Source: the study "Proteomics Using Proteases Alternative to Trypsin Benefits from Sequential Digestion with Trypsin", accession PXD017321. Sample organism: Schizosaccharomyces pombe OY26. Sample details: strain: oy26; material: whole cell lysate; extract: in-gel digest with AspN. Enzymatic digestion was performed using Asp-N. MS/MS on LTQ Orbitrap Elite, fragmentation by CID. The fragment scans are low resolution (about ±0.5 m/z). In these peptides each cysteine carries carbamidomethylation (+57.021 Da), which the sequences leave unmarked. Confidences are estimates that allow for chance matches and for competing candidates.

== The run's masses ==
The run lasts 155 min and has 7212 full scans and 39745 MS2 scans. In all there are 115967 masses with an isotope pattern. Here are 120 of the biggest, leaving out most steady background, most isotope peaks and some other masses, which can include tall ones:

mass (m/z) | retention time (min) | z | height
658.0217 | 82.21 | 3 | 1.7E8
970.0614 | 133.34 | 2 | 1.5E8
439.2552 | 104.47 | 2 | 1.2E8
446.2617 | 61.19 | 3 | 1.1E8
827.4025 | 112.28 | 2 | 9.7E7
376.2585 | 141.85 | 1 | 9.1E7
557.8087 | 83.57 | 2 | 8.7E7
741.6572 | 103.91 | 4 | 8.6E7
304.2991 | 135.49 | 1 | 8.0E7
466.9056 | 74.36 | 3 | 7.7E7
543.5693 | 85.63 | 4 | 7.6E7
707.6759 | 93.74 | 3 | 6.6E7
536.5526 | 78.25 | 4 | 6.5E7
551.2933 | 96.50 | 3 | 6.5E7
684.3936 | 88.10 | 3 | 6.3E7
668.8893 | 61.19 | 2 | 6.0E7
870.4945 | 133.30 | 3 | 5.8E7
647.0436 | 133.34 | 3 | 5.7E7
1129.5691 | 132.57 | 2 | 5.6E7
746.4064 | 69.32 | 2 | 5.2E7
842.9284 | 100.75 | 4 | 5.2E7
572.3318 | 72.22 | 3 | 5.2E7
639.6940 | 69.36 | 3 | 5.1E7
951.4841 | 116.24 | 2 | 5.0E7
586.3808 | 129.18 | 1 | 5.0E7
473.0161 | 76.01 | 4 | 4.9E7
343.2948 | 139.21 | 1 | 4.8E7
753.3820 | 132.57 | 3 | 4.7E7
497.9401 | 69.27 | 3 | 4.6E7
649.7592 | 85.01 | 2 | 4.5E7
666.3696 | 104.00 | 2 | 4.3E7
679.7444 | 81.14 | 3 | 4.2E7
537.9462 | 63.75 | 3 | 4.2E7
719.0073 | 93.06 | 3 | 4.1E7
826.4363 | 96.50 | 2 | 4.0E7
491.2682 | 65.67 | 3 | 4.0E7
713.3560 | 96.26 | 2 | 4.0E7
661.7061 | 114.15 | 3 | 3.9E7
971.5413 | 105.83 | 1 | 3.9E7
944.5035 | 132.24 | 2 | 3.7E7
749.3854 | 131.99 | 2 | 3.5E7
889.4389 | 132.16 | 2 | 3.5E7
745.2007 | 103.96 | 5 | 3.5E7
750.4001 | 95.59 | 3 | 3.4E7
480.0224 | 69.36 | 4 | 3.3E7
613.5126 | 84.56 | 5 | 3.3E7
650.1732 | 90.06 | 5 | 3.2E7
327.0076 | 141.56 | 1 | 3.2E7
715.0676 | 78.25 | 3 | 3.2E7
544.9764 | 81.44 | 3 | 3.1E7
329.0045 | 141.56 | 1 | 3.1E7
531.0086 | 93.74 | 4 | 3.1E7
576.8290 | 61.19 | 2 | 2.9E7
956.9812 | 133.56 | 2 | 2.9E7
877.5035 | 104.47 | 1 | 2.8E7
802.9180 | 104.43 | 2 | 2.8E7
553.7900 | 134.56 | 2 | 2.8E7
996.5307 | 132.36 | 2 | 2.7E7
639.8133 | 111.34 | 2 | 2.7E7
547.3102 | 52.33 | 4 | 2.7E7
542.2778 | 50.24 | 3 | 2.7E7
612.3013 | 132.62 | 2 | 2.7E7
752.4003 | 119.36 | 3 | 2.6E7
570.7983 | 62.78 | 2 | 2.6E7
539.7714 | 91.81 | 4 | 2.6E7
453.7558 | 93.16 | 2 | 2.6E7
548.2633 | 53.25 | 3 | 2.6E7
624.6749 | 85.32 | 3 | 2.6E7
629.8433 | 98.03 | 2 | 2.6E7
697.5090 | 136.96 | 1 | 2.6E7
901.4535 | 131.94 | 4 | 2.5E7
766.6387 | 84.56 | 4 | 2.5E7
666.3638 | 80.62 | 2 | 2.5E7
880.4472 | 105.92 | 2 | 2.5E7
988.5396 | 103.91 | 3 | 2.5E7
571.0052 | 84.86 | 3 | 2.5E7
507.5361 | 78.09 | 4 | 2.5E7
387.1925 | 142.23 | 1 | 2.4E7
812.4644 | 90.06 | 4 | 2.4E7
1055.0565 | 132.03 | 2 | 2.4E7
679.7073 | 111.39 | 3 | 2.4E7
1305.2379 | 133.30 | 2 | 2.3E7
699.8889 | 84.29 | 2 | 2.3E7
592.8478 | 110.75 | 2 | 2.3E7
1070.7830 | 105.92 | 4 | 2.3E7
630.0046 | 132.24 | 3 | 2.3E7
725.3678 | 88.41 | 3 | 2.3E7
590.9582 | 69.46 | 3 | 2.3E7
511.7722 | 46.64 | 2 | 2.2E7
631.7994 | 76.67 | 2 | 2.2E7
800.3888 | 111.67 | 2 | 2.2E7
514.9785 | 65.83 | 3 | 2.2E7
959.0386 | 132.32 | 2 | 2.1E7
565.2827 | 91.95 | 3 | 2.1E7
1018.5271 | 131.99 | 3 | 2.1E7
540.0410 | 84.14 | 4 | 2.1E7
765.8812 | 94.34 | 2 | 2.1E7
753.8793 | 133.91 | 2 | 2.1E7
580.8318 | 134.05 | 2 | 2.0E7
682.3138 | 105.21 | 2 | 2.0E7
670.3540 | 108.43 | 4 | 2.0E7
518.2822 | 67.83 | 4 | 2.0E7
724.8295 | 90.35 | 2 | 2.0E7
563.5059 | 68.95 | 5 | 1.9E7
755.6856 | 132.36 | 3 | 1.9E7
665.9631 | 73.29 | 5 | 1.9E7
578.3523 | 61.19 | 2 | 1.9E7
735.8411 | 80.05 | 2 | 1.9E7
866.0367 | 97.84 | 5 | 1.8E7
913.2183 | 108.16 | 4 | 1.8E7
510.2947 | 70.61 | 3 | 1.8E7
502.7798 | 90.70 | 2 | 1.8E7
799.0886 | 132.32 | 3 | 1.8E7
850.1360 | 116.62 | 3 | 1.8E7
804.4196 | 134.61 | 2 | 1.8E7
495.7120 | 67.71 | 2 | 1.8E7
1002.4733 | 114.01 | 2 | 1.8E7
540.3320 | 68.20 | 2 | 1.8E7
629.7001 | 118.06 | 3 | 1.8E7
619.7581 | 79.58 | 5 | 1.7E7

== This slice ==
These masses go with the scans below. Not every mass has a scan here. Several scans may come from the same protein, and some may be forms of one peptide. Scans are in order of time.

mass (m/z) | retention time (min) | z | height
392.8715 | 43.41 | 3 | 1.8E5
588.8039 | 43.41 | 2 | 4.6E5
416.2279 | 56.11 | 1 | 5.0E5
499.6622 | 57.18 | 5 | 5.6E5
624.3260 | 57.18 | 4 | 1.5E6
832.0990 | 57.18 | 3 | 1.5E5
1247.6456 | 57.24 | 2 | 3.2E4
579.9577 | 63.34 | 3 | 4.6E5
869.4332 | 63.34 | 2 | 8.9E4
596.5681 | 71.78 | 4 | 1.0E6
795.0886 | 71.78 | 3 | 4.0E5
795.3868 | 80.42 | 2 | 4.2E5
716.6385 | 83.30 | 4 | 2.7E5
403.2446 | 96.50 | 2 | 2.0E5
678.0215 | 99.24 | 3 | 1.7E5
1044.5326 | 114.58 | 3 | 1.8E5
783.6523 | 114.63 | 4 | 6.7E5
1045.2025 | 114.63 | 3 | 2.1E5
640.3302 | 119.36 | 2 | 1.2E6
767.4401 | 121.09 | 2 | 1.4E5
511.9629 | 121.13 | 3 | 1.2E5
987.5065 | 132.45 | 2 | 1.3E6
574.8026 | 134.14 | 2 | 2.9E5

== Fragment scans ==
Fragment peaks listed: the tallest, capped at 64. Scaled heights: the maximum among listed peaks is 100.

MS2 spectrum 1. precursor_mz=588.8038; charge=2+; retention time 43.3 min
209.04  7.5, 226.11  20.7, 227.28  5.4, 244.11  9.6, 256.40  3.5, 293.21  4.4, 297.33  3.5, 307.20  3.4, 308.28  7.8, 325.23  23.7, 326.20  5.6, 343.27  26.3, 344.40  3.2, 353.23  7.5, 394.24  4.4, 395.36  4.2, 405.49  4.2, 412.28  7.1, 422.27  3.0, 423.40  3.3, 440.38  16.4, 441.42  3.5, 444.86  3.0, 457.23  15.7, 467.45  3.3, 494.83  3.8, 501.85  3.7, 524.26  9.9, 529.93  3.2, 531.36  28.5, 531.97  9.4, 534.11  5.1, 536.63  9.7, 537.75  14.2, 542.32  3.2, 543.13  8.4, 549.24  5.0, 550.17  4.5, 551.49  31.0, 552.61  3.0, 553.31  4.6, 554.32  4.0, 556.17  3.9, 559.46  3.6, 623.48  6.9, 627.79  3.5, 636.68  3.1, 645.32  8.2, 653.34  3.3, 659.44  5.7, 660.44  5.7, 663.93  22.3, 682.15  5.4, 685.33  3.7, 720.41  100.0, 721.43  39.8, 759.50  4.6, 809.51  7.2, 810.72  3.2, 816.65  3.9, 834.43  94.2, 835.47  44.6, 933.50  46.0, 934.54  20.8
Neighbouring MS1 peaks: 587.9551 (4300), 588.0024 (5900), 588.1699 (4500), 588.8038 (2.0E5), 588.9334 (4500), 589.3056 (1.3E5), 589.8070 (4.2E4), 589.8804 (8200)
First choice: DKVNPVRYEG
Probability: 0.99
Could also be: none close
From: Putative protein disulfide-isomerase C1F5.02 (SPAC1F5.02, Q10057)
Fragment matches:
  226.11 b2-H2O
  244.11 b2
  325.23 b3-H2O
  343.27 b3
  457.23 b4
  524.26 y4
  531.36 y9^2
  551.49 b9^2
  554.32 b5
  653.34 b6
  720.41 y6
  721.43 y6 M+1
  809.51 b7
  834.43 y7
  835.47 y7 M+1
  933.50 y8
  934.54 y8 M+1

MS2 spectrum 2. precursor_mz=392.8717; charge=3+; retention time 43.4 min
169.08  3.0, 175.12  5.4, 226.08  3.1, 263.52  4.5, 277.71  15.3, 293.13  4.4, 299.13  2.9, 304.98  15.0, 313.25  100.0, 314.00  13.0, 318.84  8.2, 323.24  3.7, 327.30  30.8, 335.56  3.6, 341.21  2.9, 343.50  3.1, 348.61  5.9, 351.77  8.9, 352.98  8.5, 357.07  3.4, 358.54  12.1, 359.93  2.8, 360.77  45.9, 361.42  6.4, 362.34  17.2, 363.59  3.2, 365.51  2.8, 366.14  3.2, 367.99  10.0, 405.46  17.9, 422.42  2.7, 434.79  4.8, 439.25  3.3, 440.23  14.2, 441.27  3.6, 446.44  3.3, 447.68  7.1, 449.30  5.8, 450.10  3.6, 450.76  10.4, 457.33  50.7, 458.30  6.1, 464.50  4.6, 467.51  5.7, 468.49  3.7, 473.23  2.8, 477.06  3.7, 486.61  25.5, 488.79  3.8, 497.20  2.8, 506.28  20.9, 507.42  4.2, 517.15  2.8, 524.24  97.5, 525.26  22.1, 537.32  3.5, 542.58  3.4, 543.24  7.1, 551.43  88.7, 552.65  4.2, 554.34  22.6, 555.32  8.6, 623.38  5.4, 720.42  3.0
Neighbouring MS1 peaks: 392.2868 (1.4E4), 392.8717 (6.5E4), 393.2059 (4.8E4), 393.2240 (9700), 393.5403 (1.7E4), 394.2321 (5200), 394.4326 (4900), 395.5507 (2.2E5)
The same neutral mass as scan 1, in a different charge state and at about the same time. The peaks in common include that scan's b4, b5, b9^2, y4 and y6.
First choice: DKVNPVRYEG
Probability: 0.99
Could also be: none close
From: Putative protein disulfide-isomerase C1F5.02 (SPAC1F5.02, Q10057)
Fragment matches:
  277.71 b5^2
  327.30 b6^2
  351.77 y6-H2O^2
  360.77 y6^2
  367.99 y3 or b9^3
  405.46 b7^2
  439.25 b4-H2O
  440.23 b4-NH3
  441.27 b4-NH3 M+1
  457.33 b4
  458.30 b4 M+1
  486.61 b8^2
  506.28 y4-H2O
  507.42 y4-H2O M+1
  524.24 y4
  525.26 y4 M+1
  551.43 b9^2
  554.34 b5
  555.32 b5 M+1
  623.38 y5
  720.42 y6

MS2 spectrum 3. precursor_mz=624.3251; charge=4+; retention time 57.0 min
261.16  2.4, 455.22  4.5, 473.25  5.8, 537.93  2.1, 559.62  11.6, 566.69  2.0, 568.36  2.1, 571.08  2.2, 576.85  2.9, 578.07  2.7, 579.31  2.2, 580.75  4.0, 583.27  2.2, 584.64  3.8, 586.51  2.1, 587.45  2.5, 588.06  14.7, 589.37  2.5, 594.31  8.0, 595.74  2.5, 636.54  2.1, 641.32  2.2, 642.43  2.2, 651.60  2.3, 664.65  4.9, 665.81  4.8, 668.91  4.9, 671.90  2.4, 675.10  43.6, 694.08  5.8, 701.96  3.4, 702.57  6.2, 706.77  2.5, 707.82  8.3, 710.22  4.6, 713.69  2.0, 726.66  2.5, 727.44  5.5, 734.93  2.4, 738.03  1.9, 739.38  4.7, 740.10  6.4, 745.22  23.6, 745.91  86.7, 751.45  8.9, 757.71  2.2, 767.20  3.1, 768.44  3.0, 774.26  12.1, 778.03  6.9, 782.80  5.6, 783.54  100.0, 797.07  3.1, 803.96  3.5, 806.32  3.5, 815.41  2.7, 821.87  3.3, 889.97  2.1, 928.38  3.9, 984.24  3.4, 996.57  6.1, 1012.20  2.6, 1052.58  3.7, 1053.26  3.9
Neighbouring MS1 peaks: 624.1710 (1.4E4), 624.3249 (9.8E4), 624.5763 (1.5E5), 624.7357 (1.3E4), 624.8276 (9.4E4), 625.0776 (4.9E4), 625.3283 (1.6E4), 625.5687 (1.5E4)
First choice: DKHASFEPIKKEKESVPAPDLE
Probability: 0.90
Could also be: none close
From: Putative protein disulfide-isomerase C1F5.02 (SPAC1F5.02, Q10057)
Fragment matches:
  261.16 y2
  455.22 y4-H2O
  473.25 y4
  675.10 b18^3
  751.45 y20^3
  815.41 b7

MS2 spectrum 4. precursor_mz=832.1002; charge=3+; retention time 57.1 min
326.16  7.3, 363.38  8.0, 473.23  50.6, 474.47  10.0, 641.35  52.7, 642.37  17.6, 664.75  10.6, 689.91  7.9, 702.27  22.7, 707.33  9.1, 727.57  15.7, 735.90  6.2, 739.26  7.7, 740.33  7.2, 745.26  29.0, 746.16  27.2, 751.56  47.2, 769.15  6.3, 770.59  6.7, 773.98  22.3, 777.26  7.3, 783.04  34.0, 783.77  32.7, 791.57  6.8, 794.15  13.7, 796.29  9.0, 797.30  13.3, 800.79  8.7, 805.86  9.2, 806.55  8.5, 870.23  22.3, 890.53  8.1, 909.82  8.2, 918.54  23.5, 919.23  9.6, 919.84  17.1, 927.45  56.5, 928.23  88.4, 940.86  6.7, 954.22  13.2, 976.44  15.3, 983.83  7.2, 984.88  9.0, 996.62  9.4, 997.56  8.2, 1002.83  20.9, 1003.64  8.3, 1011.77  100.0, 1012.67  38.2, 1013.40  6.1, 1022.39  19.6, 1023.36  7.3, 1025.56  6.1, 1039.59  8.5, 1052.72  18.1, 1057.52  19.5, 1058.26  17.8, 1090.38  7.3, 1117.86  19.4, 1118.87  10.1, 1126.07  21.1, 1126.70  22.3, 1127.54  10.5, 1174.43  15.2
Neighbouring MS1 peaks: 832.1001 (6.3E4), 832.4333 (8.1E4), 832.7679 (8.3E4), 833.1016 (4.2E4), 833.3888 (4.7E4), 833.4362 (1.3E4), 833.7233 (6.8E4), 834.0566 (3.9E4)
First choice: DKHASFEPIKKEKESVPAPDLE
Probability: 0.98
Could also be: none close
From: Putative protein disulfide-isomerase C1F5.02 (SPAC1F5.02, Q10057)
Fragment matches:
  473.23 y4
  641.35 y6
  642.37 y6 M+1
  707.33 b19^3
  783.04 b21^3 or y14-H2O^2
  797.30 b7-H2O
  918.54 b16-H2O^2
  927.45 b16^2
  976.44 b17^2
  1011.77 b18^2
  1022.39 y18^2
  1025.56 b9
  1057.52 y19^2
  1117.86 b20^2
  1126.07 y20^2
  1174.43 b21^2

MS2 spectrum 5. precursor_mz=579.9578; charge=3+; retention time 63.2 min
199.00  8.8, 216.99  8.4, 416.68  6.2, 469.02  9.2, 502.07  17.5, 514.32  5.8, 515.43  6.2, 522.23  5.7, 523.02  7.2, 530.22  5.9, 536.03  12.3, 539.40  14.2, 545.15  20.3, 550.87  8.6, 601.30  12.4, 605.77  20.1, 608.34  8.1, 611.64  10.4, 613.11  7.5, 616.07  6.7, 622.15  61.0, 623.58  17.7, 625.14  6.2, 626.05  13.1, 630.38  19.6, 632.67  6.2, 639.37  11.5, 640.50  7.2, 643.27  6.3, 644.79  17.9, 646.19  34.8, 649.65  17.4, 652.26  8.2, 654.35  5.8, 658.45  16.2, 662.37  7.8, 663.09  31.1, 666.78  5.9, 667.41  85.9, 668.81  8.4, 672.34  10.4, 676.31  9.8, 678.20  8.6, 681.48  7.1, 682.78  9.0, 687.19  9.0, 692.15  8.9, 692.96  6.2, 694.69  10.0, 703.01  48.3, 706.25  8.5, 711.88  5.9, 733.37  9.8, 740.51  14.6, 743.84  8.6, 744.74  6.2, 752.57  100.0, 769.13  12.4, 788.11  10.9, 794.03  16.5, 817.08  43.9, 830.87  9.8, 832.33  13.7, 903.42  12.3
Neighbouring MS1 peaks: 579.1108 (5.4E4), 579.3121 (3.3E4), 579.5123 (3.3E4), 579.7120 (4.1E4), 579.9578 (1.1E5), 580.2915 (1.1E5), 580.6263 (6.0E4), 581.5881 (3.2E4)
First choice: DAVRYGAVAKQMNVES
Probability: 0.99
Could also be: none close
From: Putative protein disulfide-isomerase C1F5.02 (SPAC1F5.02, Q10057)
Fragment matches:
  216.99 y2-H2O
  416.68 b8^2
  545.15 b15^3
  646.19 b12^2
  662.37 b6
  703.01 b13^2
  733.37 b7
  752.57 b14^2
  817.08 b15^2
  832.33 b8
  903.42 b9

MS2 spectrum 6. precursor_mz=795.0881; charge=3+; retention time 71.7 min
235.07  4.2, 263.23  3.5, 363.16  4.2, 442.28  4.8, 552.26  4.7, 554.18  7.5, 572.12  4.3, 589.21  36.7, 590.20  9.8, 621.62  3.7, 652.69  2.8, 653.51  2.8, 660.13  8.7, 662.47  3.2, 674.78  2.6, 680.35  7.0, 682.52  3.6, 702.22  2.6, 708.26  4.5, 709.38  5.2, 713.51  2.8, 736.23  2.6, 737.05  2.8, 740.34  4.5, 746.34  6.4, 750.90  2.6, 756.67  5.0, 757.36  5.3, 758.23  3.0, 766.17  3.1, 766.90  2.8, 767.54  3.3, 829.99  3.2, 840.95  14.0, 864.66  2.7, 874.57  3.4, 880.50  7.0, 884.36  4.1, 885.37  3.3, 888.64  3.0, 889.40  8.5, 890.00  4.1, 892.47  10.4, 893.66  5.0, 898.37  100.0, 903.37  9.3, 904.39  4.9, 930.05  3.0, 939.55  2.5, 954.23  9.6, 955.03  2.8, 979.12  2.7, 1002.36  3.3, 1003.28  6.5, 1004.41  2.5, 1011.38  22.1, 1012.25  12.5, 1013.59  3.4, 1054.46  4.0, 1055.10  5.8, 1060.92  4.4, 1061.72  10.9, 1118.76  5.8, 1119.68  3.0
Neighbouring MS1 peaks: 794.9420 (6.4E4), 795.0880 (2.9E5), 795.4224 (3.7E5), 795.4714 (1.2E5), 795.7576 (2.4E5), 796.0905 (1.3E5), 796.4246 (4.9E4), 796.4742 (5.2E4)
First choice: DFVDGKLQPKIKSQPIPESQE
Probability: 0.99
Could also be: none close
From: Putative protein disulfide-isomerase C1F5.02 (SPAC1F5.02, Q10057)
Fragment matches:
  235.07 a2
  263.23 b2
  363.16 y3
  589.21 y5
  590.20 y5 M+1
  757.36 b7-H2O
  758.23 b7-H2O M+1
  889.40 b16-H2O^2 or b16-NH3^2
  898.37 b16^2
  903.37 b8
  904.39 b8 M+1
  954.23 y17^2
  1011.38 b18^2 or y18^2
  1118.76 b20^2

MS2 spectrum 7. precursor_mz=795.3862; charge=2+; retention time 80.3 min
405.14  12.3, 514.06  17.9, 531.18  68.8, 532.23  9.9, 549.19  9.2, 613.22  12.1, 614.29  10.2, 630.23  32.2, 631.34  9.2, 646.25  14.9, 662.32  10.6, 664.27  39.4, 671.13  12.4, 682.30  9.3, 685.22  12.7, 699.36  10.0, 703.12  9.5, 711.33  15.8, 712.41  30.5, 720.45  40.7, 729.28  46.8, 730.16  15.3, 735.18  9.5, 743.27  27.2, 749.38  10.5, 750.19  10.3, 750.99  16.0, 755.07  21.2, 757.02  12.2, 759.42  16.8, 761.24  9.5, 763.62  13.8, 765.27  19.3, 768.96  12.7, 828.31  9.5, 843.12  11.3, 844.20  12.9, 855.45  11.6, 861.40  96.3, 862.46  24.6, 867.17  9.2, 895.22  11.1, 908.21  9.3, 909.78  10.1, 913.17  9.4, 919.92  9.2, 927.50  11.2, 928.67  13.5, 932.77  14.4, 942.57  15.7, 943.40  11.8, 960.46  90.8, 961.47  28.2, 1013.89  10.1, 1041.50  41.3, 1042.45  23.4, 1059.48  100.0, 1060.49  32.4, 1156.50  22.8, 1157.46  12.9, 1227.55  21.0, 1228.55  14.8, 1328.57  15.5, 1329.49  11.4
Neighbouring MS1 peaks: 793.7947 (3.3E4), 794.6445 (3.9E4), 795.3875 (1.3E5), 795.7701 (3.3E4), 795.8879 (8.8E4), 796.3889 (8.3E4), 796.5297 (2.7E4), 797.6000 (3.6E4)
First choice: DDSNVVVAKIDATEN
Probability: 0.99
Could also be: none close
From: Putative protein disulfide-isomerase C1F5.02 (SPAC1F5.02, Q10057)
Fragment matches:
  514.06 b5-NH3
  531.18 b5
  532.23 b5 M+1
  549.19 y5
  613.22 b6-NH3
  630.23 b6
  631.34 b6 M+1
  662.32 y6
  711.33 b7-H2O
  729.28 b7
  730.16 b7 M+1
  861.40 y8
  862.46 y8 M+1
  960.46 y9
  961.47 y9 M+1
  1041.50 b10
  1059.48 y10
  1060.49 y10 M+1
  1156.50 b11
  1157.46 b11 M+1
  1227.55 b12
  1228.55 b12 M+1
  1328.57 b13
  1329.49 b13 M+1

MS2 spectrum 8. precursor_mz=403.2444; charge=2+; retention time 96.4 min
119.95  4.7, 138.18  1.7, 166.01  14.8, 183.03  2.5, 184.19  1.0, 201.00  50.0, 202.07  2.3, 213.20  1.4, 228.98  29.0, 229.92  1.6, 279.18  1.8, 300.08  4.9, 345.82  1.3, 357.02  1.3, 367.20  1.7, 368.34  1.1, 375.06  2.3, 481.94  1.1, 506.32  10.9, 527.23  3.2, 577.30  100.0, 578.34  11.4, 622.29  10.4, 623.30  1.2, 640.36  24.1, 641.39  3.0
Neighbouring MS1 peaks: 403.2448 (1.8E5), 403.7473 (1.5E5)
First choice: DLAKVLF
Probability: 0.99
Could also be: none close
From: Inositol hexakisphosphate and diphosphoinositol-pentakisphosphate kinase (asp1, O74429)
Fragment matches:
  119.95 imm F
  166.01 y1
  201.00 a2
  228.98 b2
  300.08 b3
  506.32 y4
  527.23 b5
  577.30 y5
  578.34 y5 M+1
  622.29 b6-H2O
  640.36 b6
  641.39 b6 M+1

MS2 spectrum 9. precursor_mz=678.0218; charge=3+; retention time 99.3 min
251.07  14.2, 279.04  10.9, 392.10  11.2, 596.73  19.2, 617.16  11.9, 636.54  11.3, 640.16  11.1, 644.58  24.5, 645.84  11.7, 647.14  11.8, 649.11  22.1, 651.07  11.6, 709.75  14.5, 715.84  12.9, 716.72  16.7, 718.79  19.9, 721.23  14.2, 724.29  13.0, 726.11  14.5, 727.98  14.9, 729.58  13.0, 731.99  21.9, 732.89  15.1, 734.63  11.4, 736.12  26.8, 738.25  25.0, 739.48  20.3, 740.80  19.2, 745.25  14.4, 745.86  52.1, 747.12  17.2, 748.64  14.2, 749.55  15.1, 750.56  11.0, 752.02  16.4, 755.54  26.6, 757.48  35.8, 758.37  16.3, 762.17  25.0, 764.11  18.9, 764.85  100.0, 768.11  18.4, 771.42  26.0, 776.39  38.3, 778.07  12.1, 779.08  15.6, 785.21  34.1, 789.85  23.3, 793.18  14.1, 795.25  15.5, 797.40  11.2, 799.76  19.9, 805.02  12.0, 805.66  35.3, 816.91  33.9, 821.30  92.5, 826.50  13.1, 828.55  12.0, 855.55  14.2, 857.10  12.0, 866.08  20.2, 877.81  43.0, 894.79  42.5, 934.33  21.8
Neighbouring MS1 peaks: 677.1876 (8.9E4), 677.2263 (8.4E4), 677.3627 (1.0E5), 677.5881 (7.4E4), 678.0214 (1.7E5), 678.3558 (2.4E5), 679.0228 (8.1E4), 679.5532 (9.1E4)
First choice: DYILGLENQNKLLHSQF
Probability: 0.90
Could also be: none close
From: Nucleoporin nup211 (nup211, O74424)
Fragment matches:
  251.07 a2
  279.04 b2
  392.10 b3
  736.12 y12^2
  764.85 y13^2
  821.30 y14^2
  826.50 b14^2
  877.81 y15^2
  934.33 b16^2

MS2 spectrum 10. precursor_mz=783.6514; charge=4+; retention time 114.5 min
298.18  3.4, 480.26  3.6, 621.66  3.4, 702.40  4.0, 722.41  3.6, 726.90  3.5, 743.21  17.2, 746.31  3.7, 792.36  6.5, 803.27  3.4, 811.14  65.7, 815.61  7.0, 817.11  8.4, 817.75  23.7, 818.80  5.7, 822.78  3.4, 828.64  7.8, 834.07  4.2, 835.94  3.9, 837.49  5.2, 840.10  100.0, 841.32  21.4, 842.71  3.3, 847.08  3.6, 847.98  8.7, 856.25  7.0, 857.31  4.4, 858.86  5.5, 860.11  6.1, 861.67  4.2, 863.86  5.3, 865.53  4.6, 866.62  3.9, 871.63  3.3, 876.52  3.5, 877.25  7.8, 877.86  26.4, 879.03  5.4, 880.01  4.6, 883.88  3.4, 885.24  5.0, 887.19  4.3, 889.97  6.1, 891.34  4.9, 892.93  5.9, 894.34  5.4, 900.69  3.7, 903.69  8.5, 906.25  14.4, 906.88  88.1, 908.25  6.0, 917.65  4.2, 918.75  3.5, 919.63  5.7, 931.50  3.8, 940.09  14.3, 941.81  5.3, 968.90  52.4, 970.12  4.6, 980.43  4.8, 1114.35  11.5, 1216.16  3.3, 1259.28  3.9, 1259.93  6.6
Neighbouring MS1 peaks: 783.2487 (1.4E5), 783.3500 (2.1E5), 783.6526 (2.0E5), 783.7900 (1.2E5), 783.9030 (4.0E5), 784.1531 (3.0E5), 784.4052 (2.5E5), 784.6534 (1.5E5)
First choice: DISVSISGFPTIMFFKANDKVNPVRYEG
Probability: 0.90
Could also be: none close
From: Putative protein disulfide-isomerase C1F5.02 (SPAC1F5.02, Q10057)
Fragment matches:
  298.18 b3-H2O
  743.21 y19^3
  811.14 y21^3
  840.10 y22^3
  877.86 y23^3 or b16-NH3^2
  906.25 b9
  906.88 y24^3
  968.90 y26^3
  1259.28 y22^2

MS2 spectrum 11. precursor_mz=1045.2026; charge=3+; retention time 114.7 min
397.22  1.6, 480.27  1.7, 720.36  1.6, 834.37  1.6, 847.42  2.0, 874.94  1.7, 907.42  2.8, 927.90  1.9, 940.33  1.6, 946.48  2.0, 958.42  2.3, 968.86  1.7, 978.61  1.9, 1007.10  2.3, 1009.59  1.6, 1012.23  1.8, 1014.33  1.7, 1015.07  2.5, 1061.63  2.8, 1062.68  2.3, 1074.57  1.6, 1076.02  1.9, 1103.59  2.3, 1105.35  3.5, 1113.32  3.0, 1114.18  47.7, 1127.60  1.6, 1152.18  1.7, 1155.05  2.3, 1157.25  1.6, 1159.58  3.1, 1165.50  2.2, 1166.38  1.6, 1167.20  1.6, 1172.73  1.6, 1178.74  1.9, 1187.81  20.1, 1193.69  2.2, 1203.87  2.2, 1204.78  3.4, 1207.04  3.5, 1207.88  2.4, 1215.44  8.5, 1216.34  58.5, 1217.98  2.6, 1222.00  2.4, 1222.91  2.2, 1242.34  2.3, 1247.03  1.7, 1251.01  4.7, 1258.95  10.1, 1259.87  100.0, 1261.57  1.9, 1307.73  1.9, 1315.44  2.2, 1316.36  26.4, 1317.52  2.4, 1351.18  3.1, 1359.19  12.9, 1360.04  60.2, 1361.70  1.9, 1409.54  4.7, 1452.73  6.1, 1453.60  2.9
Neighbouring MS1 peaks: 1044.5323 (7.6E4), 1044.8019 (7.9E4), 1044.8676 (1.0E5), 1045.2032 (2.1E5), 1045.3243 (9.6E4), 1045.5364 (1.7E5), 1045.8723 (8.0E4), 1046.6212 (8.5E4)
First choice: DISVSISGFPTIMFFKAN[+0.9840]DKVNPVRYEG with an M+1 precursor
Probability: 0.65
Could also be: DISVSISGFPTIMFFKANDKVN[+0.9840]PVRYEG with an M+1 precursor [0.10]; DISVSISGFPTIMFFKANDKVNPVRYEG with an M+2 precursor [0.10]
A deamidated peptide is hard to tell from a heavier isotope of the unmodified one.
From: Putative protein disulfide-isomerase C1F5.02 (SPAC1F5.02, Q10057)
Fragment matches for the leading candidate:
  958.42 y16^2
  1015.07 y17^2
  1061.63 y9
  1062.68 y9 M+1
  1114.18 y19^2
  1159.58 y10-NH3
  1187.81 y20^2
  1216.34 y21^2
  1259.87 y22^2
  1316.36 y23^2
  1360.04 y24^2
  1409.54 y25^2
  1452.73 y26^2

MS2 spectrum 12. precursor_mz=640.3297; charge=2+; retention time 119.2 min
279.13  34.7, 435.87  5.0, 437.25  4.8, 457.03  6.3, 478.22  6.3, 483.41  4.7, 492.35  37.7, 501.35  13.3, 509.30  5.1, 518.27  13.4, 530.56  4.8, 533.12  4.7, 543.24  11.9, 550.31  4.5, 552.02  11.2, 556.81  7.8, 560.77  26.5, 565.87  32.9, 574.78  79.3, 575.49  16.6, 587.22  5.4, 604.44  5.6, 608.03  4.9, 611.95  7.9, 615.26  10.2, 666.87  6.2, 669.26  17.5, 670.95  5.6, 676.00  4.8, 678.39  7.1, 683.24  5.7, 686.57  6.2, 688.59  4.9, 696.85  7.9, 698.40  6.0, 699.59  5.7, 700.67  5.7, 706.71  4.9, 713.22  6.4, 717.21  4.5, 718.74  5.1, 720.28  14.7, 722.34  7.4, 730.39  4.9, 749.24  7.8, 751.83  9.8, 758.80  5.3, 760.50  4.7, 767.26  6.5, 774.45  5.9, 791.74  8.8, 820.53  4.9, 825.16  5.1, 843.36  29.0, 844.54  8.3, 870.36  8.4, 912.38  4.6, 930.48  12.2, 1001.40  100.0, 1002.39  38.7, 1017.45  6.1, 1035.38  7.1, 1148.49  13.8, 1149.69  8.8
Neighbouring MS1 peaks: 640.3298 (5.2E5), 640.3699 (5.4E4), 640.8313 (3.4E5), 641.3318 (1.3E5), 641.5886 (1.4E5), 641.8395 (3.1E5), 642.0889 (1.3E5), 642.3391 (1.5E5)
First choice: DRTLEDLSAFI
Probability: 0.99
Could also be: none close
From: Putative protein disulfide-isomerase C1F5.02 (SPAC1F5.02, Q10057)
Fragment matches:
  279.13 y2
  437.25 y4
  492.35 b9-H2O^2
  501.35 b9^2
  550.31 y5
  565.87 b10-H2O^2
  574.78 b10^2
  587.22 a5
  615.26 b5
  713.22 b6-NH3
  730.39 b6
  843.36 b7
  844.54 b7 M+1
  912.38 b8-H2O
  930.48 b8
  1001.40 b9
  1002.39 b9 M+1
  1148.49 b10
  1149.69 b10 M+1

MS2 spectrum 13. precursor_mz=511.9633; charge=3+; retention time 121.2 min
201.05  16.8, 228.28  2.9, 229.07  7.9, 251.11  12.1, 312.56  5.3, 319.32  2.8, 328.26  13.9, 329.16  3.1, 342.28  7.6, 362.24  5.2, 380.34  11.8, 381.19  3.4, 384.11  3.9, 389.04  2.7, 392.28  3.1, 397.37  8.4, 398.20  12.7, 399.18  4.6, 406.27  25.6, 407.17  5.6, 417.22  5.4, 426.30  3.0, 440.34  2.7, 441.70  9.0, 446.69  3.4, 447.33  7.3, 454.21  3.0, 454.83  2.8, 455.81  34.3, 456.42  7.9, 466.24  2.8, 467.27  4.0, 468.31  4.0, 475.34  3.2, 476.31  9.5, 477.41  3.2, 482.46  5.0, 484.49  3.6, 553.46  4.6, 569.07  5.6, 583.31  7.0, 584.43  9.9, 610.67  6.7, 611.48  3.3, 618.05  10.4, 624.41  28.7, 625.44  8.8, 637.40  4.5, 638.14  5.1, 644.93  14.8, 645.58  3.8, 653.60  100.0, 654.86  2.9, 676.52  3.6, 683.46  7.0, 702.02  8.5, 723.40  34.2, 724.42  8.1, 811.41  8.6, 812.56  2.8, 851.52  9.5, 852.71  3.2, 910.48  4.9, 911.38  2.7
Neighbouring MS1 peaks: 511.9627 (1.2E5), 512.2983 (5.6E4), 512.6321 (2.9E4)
First choice: DLARQVQVLLHEL
Probability: 0.99
Could also be: none close
From: Nucleoporin nup211 (nup211, O74424)
Fragment matches:
  201.05 a2
  229.07 b2
  342.28 b6^2
  362.24 y6^2
  397.37 b7-H2O^2
  398.20 y3
  399.18 y3 M+1
  406.27 b7^2
  426.30 y7^2
  455.81 b8^2
  584.43 b5
  618.05 y10^2
  624.41 y5
  625.44 y5 M+1
  637.40 b11^2
  653.60 y11^2
  683.46 b6
  702.02 b12^2
  723.40 y6
  724.42 y6 M+1
  811.41 b7
  812.56 b7 M+1
  851.52 y7
  852.71 y7 M+1
  910.48 b8
  911.38 b8 M+1

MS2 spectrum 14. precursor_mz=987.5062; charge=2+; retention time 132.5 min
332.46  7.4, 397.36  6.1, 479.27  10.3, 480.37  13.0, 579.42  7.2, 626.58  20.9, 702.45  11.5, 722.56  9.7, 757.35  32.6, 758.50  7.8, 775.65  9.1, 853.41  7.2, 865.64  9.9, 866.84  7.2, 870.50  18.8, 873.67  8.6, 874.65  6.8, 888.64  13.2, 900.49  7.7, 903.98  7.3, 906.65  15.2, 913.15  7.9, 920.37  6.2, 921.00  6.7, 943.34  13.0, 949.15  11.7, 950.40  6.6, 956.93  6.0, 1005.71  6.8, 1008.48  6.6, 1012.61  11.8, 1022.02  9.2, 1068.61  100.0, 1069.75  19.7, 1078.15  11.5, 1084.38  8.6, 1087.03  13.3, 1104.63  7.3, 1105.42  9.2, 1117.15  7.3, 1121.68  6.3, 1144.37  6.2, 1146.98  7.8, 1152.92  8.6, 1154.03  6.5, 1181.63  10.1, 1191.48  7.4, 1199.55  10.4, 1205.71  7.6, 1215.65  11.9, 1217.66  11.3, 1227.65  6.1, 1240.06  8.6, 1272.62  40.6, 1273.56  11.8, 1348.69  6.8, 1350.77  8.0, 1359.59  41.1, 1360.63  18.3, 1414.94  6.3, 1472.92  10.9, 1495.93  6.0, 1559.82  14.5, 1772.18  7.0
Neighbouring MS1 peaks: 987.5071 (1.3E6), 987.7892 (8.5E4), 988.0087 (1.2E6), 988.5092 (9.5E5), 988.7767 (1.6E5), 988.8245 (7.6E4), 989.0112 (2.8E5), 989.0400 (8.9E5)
First choice: DISVSISGFPTIMFFKAN
Probability: 0.99
Could also be: none close
From: Putative protein disulfide-isomerase C1F5.02 (SPAC1F5.02, Q10057)
Fragment matches:
  397.36 b4-H2O
  479.27 y4
  702.45 b7
  757.35 y6
  758.50 y6 M+1
  853.41 y7-NH3
  870.50 y7
  873.67 y16^2
  921.00 y17-H2O^2
  1068.61 y9
  1069.75 y9 M+1
  1104.63 b11
  1215.65 y10
  1217.66 b12
  1272.62 y11
  1273.56 y11 M+1
  1348.69 b13
  1359.59 y12
  1360.63 y12 M+1
  1472.92 y13
  1495.93 b14
  1559.82 y14

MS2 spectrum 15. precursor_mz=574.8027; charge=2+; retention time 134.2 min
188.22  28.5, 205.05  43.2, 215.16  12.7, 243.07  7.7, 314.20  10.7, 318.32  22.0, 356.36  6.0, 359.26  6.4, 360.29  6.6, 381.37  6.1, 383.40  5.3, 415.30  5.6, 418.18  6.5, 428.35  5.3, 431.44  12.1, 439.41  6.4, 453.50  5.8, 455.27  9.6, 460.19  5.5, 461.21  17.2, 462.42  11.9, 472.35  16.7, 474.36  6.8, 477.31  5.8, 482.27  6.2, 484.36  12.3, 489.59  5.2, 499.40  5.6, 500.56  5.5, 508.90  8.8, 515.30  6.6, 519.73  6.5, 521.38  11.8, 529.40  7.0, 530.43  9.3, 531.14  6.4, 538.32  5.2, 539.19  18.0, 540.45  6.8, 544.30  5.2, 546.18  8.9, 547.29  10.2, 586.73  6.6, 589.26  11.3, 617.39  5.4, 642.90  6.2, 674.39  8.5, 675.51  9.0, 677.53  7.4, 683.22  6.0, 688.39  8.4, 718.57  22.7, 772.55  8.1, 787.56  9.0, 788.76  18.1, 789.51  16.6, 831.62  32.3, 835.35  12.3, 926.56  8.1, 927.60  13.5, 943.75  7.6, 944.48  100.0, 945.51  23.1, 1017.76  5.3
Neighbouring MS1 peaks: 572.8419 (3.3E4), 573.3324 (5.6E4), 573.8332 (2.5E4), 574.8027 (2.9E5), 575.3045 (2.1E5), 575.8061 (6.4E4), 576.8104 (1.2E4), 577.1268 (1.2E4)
First choice: DVVFQELLW
Probability: 0.99
Could also be: none close
From: Inositol hexakisphosphate and diphosphoinositol-pentakisphosphate kinase (asp1, O74429)
Fragment matches:
  205.05 y1
  215.16 b2
  314.20 b3
  318.32 y2
  431.44 y3
  461.21 b4
  589.26 b5
  688.39 y5
  718.57 b6
  831.62 b7
  835.35 y6
  926.56 b8-H2O
  927.60 b8-NH3
  944.48 b8
  945.51 b8 M+1

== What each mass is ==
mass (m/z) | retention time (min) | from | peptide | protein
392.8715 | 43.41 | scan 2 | DKVNPVRYEG | SPAC1F5.02
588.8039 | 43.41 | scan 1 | DKVNPVRYEG | SPAC1F5.02
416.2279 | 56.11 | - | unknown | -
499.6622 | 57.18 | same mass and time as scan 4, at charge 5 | DKHASFEPIKKEKESVPAPDLE | SPAC1F5.02
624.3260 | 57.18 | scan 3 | DKHASFEPIKKEKESVPAPDLE | SPAC1F5.02
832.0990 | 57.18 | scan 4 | DKHASFEPIKKEKESVPAPDLE | SPAC1F5.02
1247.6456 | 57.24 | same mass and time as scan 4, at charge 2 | DKHASFEPIKKEKESVPAPDLE | SPAC1F5.02
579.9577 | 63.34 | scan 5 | DAVRYGAVAKQMNVES | SPAC1F5.02
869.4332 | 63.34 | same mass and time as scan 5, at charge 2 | DAVRYGAVAKQMNVES | SPAC1F5.02
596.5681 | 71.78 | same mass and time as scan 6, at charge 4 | DFVDGKLQPKIKSQPIPESQE | SPAC1F5.02
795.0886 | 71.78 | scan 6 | DFVDGKLQPKIKSQPIPESQE | SPAC1F5.02
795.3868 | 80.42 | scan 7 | DDSNVVVAKIDATEN | SPAC1F5.02
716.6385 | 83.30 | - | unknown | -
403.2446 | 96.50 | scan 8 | DLAKVLF | asp1
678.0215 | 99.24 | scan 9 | DYILGLENQNKLLHSQF | nup211
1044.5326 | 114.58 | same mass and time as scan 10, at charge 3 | DISVSISGFPTIMFFKANDKVNPVRYEG | SPAC1F5.02
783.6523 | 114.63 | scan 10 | DISVSISGFPTIMFFKANDKVNPVRYEG | SPAC1F5.02
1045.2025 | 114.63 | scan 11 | DISVSISGFPTIMFFKAN[+0.9840]DKVNPVRYEG with an M+1 precursor (uncertain) | SPAC1F5.02
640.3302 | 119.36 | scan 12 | DRTLEDLSAFI | SPAC1F5.02
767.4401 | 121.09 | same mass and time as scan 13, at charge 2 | DLARQVQVLLHEL | nup211
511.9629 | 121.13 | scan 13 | DLARQVQVLLHEL | nup211
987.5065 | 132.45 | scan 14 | DISVSISGFPTIMFFKAN | SPAC1F5.02
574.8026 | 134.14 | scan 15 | DVVFQELLW | asp1

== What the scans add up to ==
- Scans 1, 2, 3, 4, 5, 6, 7, 10, 11, 12 and 14: 8 peptides of Putative protein disulfide-isomerase C1F5.02 (SPAC1F5.02, Q10057). These scans cover residues 286-301, 335-355 and 404-479 of its 492 residues.
- Scans 8 and 15: 2 peptides of Inositol hexakisphosphate and diphosphoinositol-pentakisphosphate kinase (asp1, O74429). These scans cover residues 113-121 and 747-753 of its 920 residues.
- Scans 9 and 13: 2 peptides of Nucleoporin nup211 (nup211, O74424). These scans cover residues 505-517 and 1151-1167 of its 1837 residues.